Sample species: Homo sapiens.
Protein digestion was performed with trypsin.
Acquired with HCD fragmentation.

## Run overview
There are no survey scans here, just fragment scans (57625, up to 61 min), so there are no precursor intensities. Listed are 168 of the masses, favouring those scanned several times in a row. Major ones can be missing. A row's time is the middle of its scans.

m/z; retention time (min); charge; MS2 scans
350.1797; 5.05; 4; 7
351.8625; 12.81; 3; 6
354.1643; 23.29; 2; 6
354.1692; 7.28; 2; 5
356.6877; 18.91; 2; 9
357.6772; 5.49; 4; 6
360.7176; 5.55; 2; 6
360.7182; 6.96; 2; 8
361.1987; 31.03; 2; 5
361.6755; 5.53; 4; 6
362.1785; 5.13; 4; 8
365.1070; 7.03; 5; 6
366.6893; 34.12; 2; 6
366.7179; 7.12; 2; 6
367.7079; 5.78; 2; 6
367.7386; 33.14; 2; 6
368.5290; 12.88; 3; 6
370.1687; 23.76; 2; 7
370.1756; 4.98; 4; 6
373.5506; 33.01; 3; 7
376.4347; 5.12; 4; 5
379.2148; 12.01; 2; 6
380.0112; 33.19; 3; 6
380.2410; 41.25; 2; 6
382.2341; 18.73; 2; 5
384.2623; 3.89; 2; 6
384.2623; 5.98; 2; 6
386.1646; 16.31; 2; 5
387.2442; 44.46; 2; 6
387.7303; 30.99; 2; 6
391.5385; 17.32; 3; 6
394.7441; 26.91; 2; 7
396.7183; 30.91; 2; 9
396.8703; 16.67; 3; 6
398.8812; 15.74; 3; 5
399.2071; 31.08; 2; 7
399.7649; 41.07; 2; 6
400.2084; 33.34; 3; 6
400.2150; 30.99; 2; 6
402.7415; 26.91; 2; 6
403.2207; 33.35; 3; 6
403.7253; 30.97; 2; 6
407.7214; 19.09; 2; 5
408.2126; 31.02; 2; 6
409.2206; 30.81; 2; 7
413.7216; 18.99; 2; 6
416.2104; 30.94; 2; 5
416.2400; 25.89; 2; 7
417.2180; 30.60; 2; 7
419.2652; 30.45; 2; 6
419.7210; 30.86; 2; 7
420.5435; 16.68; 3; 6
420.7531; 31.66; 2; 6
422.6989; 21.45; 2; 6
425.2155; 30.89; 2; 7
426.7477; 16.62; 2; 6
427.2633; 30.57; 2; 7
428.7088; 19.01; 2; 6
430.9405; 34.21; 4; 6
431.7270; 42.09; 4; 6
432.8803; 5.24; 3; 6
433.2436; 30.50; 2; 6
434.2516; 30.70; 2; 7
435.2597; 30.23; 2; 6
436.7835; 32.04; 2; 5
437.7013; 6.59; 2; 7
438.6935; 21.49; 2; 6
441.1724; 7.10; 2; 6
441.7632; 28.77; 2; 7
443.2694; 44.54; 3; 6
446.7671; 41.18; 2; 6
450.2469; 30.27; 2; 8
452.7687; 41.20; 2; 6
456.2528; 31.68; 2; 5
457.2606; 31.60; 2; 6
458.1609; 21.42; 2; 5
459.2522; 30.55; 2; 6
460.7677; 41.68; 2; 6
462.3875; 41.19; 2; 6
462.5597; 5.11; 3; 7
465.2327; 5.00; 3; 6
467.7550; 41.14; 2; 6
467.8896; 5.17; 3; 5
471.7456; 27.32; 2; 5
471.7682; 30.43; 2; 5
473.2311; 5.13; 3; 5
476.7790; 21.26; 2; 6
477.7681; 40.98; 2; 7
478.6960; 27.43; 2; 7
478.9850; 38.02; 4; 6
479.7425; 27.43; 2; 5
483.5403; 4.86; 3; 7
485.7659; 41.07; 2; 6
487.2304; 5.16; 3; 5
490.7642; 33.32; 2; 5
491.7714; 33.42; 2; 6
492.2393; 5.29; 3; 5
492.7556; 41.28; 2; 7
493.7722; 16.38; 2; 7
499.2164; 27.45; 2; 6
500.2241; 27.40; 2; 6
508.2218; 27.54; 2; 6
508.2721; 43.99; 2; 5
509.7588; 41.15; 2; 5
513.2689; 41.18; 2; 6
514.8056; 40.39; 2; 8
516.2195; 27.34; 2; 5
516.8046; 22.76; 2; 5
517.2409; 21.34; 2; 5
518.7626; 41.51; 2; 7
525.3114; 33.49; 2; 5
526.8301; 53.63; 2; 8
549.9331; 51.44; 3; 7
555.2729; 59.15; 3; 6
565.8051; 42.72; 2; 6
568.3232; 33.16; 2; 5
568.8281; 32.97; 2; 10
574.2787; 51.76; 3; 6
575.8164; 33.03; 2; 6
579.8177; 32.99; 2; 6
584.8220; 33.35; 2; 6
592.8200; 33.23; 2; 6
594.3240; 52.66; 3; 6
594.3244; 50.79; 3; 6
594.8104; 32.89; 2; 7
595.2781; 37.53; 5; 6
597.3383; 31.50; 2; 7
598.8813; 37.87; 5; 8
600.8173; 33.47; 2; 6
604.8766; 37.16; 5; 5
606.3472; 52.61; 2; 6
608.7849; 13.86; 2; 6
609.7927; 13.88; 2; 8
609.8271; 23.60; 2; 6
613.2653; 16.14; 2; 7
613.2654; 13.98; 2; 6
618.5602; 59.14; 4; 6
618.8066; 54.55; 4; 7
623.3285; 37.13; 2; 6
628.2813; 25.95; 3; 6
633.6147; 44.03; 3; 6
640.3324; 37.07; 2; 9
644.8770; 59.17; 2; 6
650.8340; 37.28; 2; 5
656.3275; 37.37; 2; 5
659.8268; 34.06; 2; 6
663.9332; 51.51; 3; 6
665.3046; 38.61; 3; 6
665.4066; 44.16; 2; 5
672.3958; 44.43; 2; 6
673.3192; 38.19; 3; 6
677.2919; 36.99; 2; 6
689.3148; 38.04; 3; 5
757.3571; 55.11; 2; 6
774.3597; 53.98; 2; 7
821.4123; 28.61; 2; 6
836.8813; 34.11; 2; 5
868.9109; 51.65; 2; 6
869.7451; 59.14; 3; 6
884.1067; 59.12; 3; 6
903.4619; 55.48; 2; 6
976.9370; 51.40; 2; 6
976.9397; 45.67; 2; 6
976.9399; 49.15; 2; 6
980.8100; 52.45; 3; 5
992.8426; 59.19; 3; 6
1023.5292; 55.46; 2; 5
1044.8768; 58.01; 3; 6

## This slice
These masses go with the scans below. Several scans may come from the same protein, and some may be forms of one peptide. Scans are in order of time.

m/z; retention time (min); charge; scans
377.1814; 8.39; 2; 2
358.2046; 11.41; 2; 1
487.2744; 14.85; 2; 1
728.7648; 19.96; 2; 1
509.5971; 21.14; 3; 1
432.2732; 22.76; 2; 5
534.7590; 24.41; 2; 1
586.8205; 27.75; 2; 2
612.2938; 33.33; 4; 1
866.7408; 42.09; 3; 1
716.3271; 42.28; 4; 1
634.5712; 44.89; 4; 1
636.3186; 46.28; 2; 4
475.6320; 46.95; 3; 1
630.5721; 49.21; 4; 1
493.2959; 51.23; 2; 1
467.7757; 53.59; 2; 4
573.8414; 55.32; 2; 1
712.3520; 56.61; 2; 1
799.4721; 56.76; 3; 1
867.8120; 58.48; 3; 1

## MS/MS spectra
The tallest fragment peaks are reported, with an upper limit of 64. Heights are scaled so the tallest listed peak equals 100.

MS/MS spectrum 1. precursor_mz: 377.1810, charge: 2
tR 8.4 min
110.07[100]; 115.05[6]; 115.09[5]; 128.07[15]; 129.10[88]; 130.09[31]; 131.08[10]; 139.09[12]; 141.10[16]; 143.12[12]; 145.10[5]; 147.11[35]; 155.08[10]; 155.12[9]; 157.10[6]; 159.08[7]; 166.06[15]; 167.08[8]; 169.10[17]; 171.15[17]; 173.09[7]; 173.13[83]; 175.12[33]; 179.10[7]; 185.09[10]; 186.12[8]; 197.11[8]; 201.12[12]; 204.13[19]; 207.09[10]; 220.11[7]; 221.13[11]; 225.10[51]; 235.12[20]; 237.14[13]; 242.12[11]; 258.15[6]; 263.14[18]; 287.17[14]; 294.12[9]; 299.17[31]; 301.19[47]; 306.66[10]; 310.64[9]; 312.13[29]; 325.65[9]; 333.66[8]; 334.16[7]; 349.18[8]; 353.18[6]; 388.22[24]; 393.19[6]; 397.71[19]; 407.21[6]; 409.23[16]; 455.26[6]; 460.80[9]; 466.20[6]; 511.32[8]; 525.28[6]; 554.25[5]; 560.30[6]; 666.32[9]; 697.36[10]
Peaks accounted for:
mz,ion
175.12,y1
312.13,y2
185.09,b2
666.32,y6
294.12,y2-H2O
333.66,y6^2
167.08,b2-H2O
393.19,y3-H2O
157.10,a2
Ranked matches:
1) SPASVDR, carrying a sodium ion in place of a proton (+21.982 Da) at an undetermined site 40%
Protein: Serine/arginine-rich splicing factor 5 (SRSF5, Q13243), if the peptide is right

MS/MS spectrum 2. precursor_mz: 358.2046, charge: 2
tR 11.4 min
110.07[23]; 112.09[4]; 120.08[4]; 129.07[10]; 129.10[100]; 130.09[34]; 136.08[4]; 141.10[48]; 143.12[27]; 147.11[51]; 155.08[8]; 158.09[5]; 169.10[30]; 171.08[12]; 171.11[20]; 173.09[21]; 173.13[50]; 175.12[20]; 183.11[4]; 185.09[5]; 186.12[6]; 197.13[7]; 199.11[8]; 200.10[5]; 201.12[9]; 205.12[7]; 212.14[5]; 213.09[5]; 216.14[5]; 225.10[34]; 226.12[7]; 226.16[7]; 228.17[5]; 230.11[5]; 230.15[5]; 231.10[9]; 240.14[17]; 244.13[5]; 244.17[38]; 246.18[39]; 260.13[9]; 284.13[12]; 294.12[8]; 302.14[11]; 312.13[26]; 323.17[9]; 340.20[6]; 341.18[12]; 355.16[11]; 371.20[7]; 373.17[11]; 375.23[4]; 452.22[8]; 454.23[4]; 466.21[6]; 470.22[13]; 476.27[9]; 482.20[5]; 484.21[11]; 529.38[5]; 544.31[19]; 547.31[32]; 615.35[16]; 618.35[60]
Peaks accounted for:
mz,ion
129.10,y1-H2O
618.35,y6
147.11,y1
141.10,a2
246.18,y2
130.09,y1-NH3
547.31,y5
169.10,b2
240.14,b3
470.22,b5
341.18,b4
284.13,int ATE-H2O
373.17,int AATE
302.14,int ATE
476.27,y4
323.17,b4-H2O
452.22,b5-H2O
226.12,int AAT-H2O
212.14,a3
244.13,int AAT
228.17,y2-H2O
375.23,y3
Ranked matches:
1) PAATEVK 99%
Protein: PC4 and SFRS1-interacting protein (PSIP1, O75475)

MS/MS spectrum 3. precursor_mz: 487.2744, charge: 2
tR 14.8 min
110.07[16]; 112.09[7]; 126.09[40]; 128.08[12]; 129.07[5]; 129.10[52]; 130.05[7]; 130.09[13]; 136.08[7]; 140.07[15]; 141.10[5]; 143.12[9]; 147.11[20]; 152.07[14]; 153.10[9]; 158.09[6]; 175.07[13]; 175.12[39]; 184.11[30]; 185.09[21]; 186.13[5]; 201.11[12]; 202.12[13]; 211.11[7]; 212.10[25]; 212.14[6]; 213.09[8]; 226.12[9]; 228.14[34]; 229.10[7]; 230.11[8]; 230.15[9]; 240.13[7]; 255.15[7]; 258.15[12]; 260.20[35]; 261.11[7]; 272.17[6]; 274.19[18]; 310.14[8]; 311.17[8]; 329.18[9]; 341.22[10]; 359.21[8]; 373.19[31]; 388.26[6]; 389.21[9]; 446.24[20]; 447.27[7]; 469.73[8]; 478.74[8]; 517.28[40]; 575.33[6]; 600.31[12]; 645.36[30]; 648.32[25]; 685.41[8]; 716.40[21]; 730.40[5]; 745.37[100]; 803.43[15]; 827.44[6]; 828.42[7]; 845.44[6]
Peaks accounted for:
mz,ion
129.10,y1-H2O
645.36,y5
716.40,y6
147.11,y1
130.09,y1-NH3
600.31,b5
258.15,b2
230.15,a2
329.18,b3
311.17,b3-H2O
828.42,y7-NH3
112.09,immonium R-NH3
240.13,b2-H2O
845.44,y7
827.44,b7
Ranked matches:
1) KEADRLNK 90%
Protein: Uncharacterized protein C10orf67, mitochondrial (C10orf67, Q8IYJ2)

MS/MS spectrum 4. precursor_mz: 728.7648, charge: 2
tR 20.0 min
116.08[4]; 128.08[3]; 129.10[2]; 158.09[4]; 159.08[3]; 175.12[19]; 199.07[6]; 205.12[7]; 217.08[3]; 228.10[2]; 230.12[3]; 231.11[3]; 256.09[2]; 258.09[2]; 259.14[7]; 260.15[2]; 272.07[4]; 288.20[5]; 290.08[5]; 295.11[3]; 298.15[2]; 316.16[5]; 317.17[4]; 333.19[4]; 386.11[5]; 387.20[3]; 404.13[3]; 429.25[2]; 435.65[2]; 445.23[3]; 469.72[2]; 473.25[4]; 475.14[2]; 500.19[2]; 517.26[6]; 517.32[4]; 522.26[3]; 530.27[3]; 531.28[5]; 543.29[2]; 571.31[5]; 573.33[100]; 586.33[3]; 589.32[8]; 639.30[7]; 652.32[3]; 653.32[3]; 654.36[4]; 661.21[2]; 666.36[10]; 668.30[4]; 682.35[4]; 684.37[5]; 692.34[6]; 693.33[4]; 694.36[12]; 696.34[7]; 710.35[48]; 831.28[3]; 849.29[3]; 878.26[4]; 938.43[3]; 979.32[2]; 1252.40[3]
Peaks accounted for:
mz,ion
205.12,y2
386.11,b3-H2O
290.08,b2
272.07,b2-H2O
878.26,b7
404.13,b3
1252.40,b11
661.21,b5
Ranked matches:
1) EC[+57.0215]NPC[+57.0215]GC[+57.0215]TGSEVS 90%

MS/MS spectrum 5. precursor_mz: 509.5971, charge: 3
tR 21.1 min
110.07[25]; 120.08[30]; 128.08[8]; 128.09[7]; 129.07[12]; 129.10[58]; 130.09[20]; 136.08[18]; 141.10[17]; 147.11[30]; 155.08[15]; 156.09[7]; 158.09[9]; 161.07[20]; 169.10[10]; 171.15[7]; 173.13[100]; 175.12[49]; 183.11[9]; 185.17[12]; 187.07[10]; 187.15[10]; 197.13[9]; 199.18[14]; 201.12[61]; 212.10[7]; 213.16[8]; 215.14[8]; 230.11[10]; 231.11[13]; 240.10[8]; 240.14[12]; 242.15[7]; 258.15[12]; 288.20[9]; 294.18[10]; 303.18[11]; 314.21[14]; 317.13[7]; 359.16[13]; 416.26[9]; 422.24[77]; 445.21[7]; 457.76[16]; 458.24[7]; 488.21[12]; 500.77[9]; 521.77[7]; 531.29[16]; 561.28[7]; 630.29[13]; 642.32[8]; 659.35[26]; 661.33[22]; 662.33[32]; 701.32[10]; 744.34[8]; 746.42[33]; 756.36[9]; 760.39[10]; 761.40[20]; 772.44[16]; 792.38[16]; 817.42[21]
Peaks accounted for:
mz,ion
129.10,y1-H2O
120.08,immonium F
147.11,y1
110.07,immonium H
130.09,y1-NH3
240.10,b3-NH3
642.32,b12^2
521.77,y9^2
Ranked matches:
1) QAGEVTFADAHRPK 60%
Protein: Serine/arginine-rich splicing factor 5 (SRSF5, Q13243), if the peptide is right

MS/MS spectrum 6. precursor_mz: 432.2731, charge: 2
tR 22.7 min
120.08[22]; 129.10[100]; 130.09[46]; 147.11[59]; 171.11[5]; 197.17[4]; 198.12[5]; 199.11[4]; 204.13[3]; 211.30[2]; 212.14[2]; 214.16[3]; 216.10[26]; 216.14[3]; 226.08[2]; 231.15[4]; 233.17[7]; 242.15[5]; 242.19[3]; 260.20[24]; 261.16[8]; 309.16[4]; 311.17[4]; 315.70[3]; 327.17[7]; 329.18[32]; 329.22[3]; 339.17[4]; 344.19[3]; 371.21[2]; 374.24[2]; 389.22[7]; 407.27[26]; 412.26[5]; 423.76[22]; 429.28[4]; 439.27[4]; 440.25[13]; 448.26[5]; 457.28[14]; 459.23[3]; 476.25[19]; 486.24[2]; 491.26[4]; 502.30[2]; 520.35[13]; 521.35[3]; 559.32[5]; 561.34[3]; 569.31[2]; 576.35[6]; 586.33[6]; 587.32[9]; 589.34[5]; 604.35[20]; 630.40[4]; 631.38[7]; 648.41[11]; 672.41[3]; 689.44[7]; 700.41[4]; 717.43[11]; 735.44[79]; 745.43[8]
Peaks accounted for:
mz,ion
129.10,y1-H2O
735.44,y6
147.11,y1
130.09,y1-NH3
216.10,int SQ
260.20,y2
120.08,immonium F
423.76,prec-NH3^2
604.35,b5
476.25,int SQFL
520.35,y4
717.43,b6
648.41,y5
587.32,b5-NH3
261.16,int FL
389.22,int QFL
327.17,b3-NH3
233.17,int FL-CO
631.38,y5-NH3
689.44,a6
576.35,a5
586.33,b5-H2O
198.12,b2-H2O
700.41,b6-NH3
199.11,b2-NH3
491.26,b4
344.19,b3
242.19,y2-H2O
216.14,b2
502.30,int QFLI
374.24,int FLI
Ranked matches:
1) KSQFLIK 99%
Protein: Coagulation factor V (F5, P12259)

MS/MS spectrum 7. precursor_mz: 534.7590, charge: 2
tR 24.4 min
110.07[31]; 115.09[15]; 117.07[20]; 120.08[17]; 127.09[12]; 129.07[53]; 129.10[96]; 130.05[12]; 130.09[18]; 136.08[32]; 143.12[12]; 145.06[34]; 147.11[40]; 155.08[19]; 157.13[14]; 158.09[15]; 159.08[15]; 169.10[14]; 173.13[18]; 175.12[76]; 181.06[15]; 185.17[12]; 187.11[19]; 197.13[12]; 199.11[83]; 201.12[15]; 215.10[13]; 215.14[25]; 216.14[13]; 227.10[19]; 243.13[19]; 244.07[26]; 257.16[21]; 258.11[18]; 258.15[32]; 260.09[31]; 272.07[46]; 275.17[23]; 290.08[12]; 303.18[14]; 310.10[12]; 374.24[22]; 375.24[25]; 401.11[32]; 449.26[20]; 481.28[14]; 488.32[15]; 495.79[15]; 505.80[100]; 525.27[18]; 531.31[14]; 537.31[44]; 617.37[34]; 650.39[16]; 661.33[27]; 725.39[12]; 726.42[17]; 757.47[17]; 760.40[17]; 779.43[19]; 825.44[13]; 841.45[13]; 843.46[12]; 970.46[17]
Peaks accounted for:
mz,ion
129.10,y1-H2O
272.07,b2-H2O
537.31,y4
147.11,y1
401.11,b3-H2O
136.08,immonium Y
258.15,y2-NH3
275.17,y2
374.24,y3
257.16,y2-H2O
779.43,y6
130.09,y1-NH3
650.39,y5
290.08,b2
Ranked matches:
1) EC[+57.0215]ELYVQK 99%
Protein: cAMP-dependent protein kinase type I-alpha regulatory subunit (PRKAR1A, P10644)

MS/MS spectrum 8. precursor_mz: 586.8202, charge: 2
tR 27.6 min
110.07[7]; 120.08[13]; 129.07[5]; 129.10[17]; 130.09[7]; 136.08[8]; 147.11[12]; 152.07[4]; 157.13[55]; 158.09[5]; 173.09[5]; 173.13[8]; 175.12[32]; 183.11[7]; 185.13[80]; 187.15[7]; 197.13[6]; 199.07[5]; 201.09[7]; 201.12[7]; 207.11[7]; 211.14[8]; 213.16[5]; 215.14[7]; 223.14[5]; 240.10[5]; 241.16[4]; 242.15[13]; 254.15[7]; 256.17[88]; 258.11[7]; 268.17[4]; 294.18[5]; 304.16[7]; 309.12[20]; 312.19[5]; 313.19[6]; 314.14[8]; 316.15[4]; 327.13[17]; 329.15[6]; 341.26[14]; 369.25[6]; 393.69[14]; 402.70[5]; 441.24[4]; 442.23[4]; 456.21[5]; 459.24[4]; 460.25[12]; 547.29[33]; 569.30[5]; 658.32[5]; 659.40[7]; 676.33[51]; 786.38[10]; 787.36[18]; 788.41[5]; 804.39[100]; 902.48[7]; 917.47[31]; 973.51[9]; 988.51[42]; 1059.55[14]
Peaks accounted for: none made
Ranked matches: no reliable match

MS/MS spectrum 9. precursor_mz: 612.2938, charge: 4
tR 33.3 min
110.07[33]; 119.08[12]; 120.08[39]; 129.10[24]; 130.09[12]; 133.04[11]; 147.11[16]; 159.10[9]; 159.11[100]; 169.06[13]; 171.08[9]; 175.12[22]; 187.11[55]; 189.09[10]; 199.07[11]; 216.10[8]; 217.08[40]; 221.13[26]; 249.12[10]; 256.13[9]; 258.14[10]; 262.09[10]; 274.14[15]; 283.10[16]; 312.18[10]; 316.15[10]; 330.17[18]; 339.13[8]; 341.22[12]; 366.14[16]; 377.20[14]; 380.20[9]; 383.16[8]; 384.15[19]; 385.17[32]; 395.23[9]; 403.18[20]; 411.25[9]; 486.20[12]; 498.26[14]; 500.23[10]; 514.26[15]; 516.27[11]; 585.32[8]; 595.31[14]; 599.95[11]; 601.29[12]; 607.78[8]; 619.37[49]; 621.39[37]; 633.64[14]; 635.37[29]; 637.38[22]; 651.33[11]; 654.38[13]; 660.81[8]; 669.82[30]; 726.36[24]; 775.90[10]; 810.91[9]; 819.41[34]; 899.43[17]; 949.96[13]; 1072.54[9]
Peaks accounted for:
mz,ion
120.08,immonium F
819.41,y14^2
110.07,immonium H
669.82,y11^2
726.36,y12^2
129.10,y1-H2O
384.15,b4-NH3
899.43,y15^2
147.11,y1
283.10,b3-NH3
514.26,y4
377.20,y3
633.64,y16^3
169.06,b2-NH3
949.96,y16^2
130.09,y1-NH3
601.29,y10^2
133.04,immonium C(cam)
599.95,y15^3
249.12,y4-NH3^2
258.14,y2-H2O
775.90,y13^2
1072.54,y9
810.91,y14-NH3^2
660.81,y11-H2O^2
607.78,prec-H2O^4
Ranked matches:
1) QGNTFTC[+57.0215]SVLHEGLHNHHTEK 99%

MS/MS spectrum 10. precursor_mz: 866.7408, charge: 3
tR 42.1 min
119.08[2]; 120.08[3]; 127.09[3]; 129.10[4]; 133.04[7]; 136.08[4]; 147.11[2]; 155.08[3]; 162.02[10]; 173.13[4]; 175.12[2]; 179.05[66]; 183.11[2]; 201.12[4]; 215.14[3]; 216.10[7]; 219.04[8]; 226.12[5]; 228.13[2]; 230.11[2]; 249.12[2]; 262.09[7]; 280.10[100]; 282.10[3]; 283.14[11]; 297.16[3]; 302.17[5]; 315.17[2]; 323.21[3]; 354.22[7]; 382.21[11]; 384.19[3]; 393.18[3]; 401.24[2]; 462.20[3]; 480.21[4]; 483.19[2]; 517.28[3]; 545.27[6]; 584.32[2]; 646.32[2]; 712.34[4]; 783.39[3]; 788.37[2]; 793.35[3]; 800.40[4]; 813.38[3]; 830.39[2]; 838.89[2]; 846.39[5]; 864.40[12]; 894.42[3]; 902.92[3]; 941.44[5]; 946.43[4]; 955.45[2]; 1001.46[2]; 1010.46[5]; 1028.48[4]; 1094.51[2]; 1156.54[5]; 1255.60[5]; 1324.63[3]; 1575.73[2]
Peaks accounted for:
mz,ion
280.10,y2
179.05,y1
864.40,b8
283.14,b3
382.21,b4
216.10,int QS
133.04,immonium C(cam)
262.09,y2-H2O
354.22,a4
545.27,b5
846.39,b8-H2O
226.12,int PQ
302.17,int SIT
1010.46,b18^2
173.13,int SI-CO
800.40,b8-CH4SO
480.21,y4
712.34,int PPKEEM
946.43,b17^2
136.08,immonium Y
201.12,int SI
793.35,b7
323.21,int PPK
462.20,y4-H2O
155.08,b2
297.16,int SQV-H2O
393.18,y3
127.09,a2
517.28,a5
902.92,b16^2
215.14,int IT
1001.46,b18-H2O^2
183.11,int SI-H2O
1094.51,b20-H2O^2
315.17,int SQV
646.32,b6
1575.73,b14
483.19,int YTM[+15.9949]A
230.11,int TQ
838.89,b15^2
228.13,int QV
401.24,int VSIT
Ranked matches:
1) GPQVYTM[+15.9949]APPKEEMTQSQVSITC[+57.0215] 99%

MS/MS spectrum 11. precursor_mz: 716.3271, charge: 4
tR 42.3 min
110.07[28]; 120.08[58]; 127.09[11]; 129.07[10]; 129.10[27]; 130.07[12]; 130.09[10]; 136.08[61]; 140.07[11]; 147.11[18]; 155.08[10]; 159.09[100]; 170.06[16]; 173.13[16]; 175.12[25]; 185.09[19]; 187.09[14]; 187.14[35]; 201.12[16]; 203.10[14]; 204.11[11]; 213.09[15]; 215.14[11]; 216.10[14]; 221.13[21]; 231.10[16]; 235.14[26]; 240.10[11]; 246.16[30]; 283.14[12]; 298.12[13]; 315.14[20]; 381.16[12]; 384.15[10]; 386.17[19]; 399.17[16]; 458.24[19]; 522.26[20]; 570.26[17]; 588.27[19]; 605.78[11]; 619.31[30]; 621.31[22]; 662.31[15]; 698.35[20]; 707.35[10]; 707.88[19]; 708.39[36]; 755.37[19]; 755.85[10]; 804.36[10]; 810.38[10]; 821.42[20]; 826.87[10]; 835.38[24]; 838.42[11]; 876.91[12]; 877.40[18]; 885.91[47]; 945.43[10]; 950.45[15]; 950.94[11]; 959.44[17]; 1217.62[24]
Peaks accounted for:
mz,ion
159.09,immonium W
120.08,immonium F
885.91,y15^2
110.07,immonium H
835.38,y14^2
386.17,y3
755.37,y13^2
877.40,y15-NH3^2
959.44,y16^2
399.17,b3-H2O
231.10,b2
662.31,y11^2
213.09,b2-H2O
203.10,a2
876.91,y15-H2O^2
950.94,b16-H2O^2
605.78,y10^2
826.87,y14-NH3^2
Ranked matches:
1) ETWQQGNTFTC[+57.0215]SVLHEGLHNHHTE 90%

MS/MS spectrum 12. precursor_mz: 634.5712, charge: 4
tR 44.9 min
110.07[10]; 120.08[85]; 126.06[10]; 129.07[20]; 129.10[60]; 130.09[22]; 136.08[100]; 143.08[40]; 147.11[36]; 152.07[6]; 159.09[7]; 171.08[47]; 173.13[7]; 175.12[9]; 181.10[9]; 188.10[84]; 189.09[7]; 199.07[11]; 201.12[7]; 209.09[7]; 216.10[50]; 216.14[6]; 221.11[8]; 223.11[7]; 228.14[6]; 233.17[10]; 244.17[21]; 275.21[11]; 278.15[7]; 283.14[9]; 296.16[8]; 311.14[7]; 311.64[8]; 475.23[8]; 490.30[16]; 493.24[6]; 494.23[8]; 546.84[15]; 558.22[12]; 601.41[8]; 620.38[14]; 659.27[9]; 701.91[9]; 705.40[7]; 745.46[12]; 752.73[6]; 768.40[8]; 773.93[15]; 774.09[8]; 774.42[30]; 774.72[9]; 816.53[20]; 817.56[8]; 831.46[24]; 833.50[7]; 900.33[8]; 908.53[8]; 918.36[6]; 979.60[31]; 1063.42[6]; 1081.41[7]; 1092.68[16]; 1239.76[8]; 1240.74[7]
Peaks accounted for:
mz,ion
136.08,immonium Y
120.08,immonium F
188.10,a2
129.10,y1-H2O
216.10,b2
147.11,y1
979.60,y8
831.46,y14^2
130.09,y1-NH3
816.53,y7
490.30,y8^2
1092.68,y9
773.93,y13^2
546.84,y9^2
620.38,y10^2
558.22,int PPTM[+15.9949]D
275.21,y2
199.07,b2-NH3
701.91,y11^2
659.27,int PPTM[+15.9949]DT
283.14,int YF-CO
296.16,int TPP
1239.76,y10
494.23,b5-NH3
601.41,y5
311.14,int YF
278.15,int TPP-H2O
216.14,int SK
493.24,b5-H2O
228.14,int LN
Ranked matches:
1) NTPPTM[+15.9949]DTDGSYFLYSKLNVKK 99%

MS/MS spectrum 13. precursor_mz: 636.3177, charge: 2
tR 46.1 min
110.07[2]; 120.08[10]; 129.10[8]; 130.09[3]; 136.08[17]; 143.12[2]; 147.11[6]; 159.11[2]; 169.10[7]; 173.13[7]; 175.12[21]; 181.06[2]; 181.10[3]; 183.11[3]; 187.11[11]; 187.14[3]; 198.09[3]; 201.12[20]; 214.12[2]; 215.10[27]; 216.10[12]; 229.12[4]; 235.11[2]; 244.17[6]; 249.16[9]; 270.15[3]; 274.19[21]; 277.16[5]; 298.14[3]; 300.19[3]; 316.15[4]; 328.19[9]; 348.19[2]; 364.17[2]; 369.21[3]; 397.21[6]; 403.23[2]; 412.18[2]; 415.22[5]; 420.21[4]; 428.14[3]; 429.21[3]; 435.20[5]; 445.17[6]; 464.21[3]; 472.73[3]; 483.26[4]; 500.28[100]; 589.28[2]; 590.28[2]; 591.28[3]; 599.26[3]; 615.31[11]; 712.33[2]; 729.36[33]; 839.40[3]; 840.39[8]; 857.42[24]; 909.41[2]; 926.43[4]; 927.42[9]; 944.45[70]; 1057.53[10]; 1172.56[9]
Peaks accounted for:
mz,ion
500.28,y4
944.45,y8
729.36,y6
215.10,b2
857.42,y7
175.12,y1
274.19,y2
201.12,int IS
216.10,int SQ
615.31,y5
187.11,a2
1057.53,y9
1172.56,y10
328.19,b3
927.42,y8-NH3
840.39,y7-NH3
173.13,int IS-CO
397.21,b4-H2O
445.17,int SQND
415.22,b4
420.21,y7-H2O^2
483.26,y4-NH3
229.12,int DI
926.43,y8-H2O
316.15,int DIS
472.73,y8^2
298.14,int DIS-H2O
183.11,int IS-H2O
464.21,y8-NH3^2
198.09,int SQ-H2O
300.19,a3
429.21,y7^2
839.40,y7-H2O
712.33,y6-NH3
403.23,y3
Ranked matches:
1) VDISQNDPEVR 99%

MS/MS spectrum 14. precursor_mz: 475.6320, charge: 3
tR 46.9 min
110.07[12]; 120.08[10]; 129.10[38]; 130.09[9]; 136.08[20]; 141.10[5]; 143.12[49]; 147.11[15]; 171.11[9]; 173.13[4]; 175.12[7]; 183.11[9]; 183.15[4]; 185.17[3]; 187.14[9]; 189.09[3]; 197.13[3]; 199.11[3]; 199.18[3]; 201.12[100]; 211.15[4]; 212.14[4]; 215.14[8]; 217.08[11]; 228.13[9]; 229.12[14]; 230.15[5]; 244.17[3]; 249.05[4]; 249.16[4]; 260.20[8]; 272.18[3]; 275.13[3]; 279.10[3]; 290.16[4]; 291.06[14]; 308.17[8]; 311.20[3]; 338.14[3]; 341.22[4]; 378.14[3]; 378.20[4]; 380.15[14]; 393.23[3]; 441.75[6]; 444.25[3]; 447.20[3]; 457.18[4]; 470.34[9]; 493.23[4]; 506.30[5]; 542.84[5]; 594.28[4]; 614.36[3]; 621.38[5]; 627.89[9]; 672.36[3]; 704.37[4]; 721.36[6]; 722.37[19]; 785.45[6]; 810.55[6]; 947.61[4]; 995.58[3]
Peaks accounted for:
mz,ion
143.12,a2
129.10,y1-H2O
147.11,y1
110.07,immonium H
130.09,y1-NH3
228.13,b3
171.11,b2
470.34,y4
627.89,y12^2
187.14,y3^2
260.20,y2
308.17,b6^2
810.55,y8
542.84,y10^2
947.61,y9
341.22,b4
672.36,b7
Ranked matches:
1) GIGIHHGGLLPILK 98%
Protein: Exosome RNA helicase MTR4 (MTREX, P42285)

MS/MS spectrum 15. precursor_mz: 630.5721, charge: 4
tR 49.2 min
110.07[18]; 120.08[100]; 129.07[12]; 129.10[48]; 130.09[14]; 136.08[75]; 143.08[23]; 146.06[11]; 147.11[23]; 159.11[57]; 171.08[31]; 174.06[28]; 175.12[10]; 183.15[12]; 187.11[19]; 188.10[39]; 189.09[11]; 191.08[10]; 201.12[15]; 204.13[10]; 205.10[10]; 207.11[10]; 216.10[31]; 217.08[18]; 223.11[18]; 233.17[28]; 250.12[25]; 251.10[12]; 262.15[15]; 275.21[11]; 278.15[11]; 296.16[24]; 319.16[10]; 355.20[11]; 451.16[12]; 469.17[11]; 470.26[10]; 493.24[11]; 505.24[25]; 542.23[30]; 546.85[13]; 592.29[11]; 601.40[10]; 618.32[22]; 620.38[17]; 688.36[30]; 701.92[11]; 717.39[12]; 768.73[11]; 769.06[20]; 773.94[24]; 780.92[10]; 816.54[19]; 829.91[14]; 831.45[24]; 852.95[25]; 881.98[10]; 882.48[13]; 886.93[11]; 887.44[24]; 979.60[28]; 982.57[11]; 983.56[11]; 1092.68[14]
Against scan 12, this peptide measures about 16.00 Da lighter. The peaks in common include scan 12's y2, y7, y8, y9, y9^2, y10^2, y13^2 and y14^2.
Peaks accounted for:
mz,ion
120.08,immonium F
136.08,immonium Y
129.10,y1-H2O
188.10,a2
216.10,b2
542.23,int PPTMD
979.60,y8
773.94,y13^2
296.16,int TPP
831.45,y14^2
147.11,y1
769.06,y20^3 M+1
816.54,y7
620.38,y10^2
130.09,y1-NH3
1092.68,y9
546.85,y9^2
882.48,y15^2 M+1
278.15,int TPP-H2O
275.21,y2
493.24,b5-H2O
768.73,y20^3
881.98,y15^2
Ranked matches:
1) NTPPTMDTDGSYFLYSKLNVKK 99%

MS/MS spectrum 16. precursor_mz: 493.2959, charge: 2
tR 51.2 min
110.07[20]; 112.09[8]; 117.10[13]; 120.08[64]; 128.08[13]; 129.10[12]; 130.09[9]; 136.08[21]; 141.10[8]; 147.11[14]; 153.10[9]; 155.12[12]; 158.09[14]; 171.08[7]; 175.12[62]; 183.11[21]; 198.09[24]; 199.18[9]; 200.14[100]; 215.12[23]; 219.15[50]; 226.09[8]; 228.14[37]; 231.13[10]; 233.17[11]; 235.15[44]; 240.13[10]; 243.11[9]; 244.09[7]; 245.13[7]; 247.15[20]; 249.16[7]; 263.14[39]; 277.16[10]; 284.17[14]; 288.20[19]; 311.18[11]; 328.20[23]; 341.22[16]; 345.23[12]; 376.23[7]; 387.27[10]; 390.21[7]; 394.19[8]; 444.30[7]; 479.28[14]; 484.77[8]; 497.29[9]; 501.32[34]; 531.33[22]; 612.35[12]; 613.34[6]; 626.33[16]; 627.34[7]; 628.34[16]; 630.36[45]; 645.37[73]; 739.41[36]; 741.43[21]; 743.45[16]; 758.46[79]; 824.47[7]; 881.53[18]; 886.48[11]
Peaks accounted for:
mz,ion
200.14,a2
758.46,y7
645.37,y6
175.12,y1
228.14,b2
328.20,y3-NH3
531.33,y5
741.43,y7-NH3
341.22,b3
628.34,y6-NH3
158.09,y1-NH3
345.23,y3
112.09,immonium R-NH3
444.30,y4
Ranked matches:
1) NLLNSVIGR 95%
Protein: ATP-dependent RNA helicase DHX30 (DHX30, Q7L2E3)

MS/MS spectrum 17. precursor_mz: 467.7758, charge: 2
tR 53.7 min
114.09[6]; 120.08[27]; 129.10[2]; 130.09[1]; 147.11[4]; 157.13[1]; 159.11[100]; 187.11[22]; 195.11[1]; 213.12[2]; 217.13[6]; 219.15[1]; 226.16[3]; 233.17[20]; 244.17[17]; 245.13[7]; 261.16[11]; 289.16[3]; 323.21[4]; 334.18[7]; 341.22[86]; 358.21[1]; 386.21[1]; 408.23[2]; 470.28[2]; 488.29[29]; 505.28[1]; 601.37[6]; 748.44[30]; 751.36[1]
Peaks accounted for:
mz,ion
159.11,a2
341.22,y3
748.44,y6
488.29,y4
120.08,immonium F
187.11,b2
233.17,int FI-CO
244.17,y2
261.16,int FI
245.13,int FP
334.18,b3
601.37,y5
217.13,int FP-CO
147.11,y1
323.21,y3-H2O
226.16,y2-H2O
129.10,y1-H2O
408.23,int FIF
470.28,y4-H2O
195.11,int PP
358.21,int IFP
130.09,y1-NH3
505.28,int FIFP
Ranked matches:
1) SVFIFPPK 98%

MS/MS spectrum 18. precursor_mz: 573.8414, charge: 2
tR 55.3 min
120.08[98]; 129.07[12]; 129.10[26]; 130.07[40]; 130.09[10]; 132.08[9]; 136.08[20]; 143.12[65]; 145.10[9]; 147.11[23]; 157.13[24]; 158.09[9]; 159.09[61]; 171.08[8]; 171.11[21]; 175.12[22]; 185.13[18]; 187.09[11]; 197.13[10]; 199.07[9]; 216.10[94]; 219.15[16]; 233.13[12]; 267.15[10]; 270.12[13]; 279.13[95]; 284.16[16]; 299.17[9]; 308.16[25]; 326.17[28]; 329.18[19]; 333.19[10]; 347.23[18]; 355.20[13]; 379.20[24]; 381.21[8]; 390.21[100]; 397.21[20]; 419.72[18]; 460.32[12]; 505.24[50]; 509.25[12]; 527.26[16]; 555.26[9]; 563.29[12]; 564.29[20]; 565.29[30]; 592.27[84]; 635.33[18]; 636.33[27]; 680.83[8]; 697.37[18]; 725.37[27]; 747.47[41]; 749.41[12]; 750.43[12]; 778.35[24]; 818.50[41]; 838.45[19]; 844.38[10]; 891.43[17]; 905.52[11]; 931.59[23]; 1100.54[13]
Peaks accounted for:
mz,ion
216.10,b2
818.50,y8
747.47,y7
129.10,y1-H2O
931.59,y9
147.11,y1
329.18,b3
347.23,y3
460.32,y4
130.09,y1-NH3
199.07,b2-NH3
Ranked matches:
1) TNLASTVLSLK 99%
Protein: ATP-dependent RNA helicase DHX8 (DHX8, Q14562)

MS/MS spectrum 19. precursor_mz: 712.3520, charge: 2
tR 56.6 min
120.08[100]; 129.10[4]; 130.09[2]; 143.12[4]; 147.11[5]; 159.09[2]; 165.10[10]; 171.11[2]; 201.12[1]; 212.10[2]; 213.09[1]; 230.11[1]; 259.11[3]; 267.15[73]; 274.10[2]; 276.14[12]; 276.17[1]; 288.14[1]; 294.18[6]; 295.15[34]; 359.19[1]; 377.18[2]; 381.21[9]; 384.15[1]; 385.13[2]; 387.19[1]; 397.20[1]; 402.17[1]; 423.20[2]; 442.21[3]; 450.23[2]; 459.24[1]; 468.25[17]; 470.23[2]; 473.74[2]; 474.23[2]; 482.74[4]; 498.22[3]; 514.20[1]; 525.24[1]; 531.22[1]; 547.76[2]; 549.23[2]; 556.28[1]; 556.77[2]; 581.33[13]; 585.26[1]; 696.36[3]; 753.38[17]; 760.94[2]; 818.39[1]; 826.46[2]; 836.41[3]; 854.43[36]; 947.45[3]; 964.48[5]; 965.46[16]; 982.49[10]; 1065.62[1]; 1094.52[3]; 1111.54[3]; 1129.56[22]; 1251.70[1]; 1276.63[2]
Peaks accounted for: none made
Ranked matches: no reliable match

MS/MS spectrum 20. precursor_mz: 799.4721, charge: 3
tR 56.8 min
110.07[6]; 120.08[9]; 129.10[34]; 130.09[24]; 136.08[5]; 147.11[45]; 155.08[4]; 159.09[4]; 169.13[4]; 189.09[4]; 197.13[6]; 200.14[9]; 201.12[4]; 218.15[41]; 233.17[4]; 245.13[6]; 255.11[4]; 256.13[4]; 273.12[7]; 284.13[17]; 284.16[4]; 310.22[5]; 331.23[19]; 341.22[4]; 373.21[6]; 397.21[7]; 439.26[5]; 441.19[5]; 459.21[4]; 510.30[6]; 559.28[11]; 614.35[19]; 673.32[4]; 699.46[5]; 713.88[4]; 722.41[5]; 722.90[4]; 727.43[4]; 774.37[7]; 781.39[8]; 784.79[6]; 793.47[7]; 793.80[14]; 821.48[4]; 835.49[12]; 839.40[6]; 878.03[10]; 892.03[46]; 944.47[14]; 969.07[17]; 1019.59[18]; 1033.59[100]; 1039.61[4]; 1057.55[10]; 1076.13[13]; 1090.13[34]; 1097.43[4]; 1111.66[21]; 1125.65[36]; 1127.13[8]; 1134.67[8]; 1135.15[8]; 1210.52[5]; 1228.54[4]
Peaks accounted for:
mz,ion
1033.59,b19^2
892.03,b16^2
147.11,y1
218.15,y2
1125.65,b21^2
1090.13,b20^2
129.10,y1-H2O
130.09,y1-NH3
331.23,y3
614.35,y6
969.07,b18^2
284.13,int PGE
793.80,prec-NH3^3
835.49,b15^2
200.14,y2-H2O
397.21,int LPGE
793.47,prec-H2O^3
722.41,b13^2
727.43,y7
155.08,int PG
284.16,b3-H2O
201.12,y2-NH3
713.88,b13-NH3^2
1039.61,y19-NH3^2
189.09,b2
Ranked matches:
1) STITSREIQTAVRLLLPGELAK 85%

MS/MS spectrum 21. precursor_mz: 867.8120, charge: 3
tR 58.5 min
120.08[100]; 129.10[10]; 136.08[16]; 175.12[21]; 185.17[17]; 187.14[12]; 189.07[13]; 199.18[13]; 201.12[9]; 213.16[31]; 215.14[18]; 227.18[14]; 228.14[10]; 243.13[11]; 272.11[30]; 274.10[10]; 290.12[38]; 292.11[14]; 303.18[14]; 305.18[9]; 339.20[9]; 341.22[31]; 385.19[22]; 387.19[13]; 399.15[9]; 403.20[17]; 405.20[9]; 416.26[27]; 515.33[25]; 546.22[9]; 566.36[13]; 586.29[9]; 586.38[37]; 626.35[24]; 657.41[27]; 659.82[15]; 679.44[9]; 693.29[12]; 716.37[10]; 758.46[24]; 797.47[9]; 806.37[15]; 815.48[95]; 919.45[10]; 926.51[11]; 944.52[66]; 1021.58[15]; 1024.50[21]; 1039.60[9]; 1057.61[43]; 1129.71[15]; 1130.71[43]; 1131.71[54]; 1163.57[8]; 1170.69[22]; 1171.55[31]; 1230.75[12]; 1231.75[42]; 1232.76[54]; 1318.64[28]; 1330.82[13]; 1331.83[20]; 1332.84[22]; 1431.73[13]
Peaks accounted for: none made
Ranked matches: unassigned

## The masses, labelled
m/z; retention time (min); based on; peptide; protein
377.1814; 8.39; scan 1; SPASVDR + a sodium ion in place of a proton (+21.982 Da) (site open) (only a guess); SRSF5, if the peptide is right
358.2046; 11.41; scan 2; PAATEVK; PSIP1
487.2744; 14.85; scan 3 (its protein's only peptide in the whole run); KEADRLNK; C10orf67 (rests on one peptide)
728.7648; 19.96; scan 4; EC[+57.0215]NPC[+57.0215]GC[+57.0215]TGSEVS; -
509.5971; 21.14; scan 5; QAGEVTFADAHRPK (uncertain); SRSF5, if the peptide is right
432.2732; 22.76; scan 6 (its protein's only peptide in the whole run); KSQFLIK; F5 (rests on one peptide)
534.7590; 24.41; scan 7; EC[+57.0215]ELYVQK; PRKAR1A
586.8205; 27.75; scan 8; no label; -
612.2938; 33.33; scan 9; QGNTFTC[+57.0215]SVLHEGLHNHHTEK; -
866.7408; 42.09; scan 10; GPQVYTM[+15.9949]APPKEEMTQSQVSITC[+57.0215]; -
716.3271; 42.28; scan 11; ETWQQGNTFTC[+57.0215]SVLHEGLHNHHTE; -
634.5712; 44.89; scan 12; NTPPTM[+15.9949]DTDGSYFLYSKLNVKK; -
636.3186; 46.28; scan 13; VDISQNDPEVR; -
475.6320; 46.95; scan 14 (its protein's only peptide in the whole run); GIGIHHGGLLPILK; MTREX (rests on one peptide)
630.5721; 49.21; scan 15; NTPPTMDTDGSYFLYSKLNVKK; -
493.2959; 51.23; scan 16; NLLNSVIGR; DHX30
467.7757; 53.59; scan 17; SVFIFPPK; -
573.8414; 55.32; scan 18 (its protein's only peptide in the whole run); TNLASTVLSLK; DHX8 (rests on one peptide)
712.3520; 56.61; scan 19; no label; -
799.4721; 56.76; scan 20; STITSREIQTAVRLLLPGELAK; -
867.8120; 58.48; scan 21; no label; -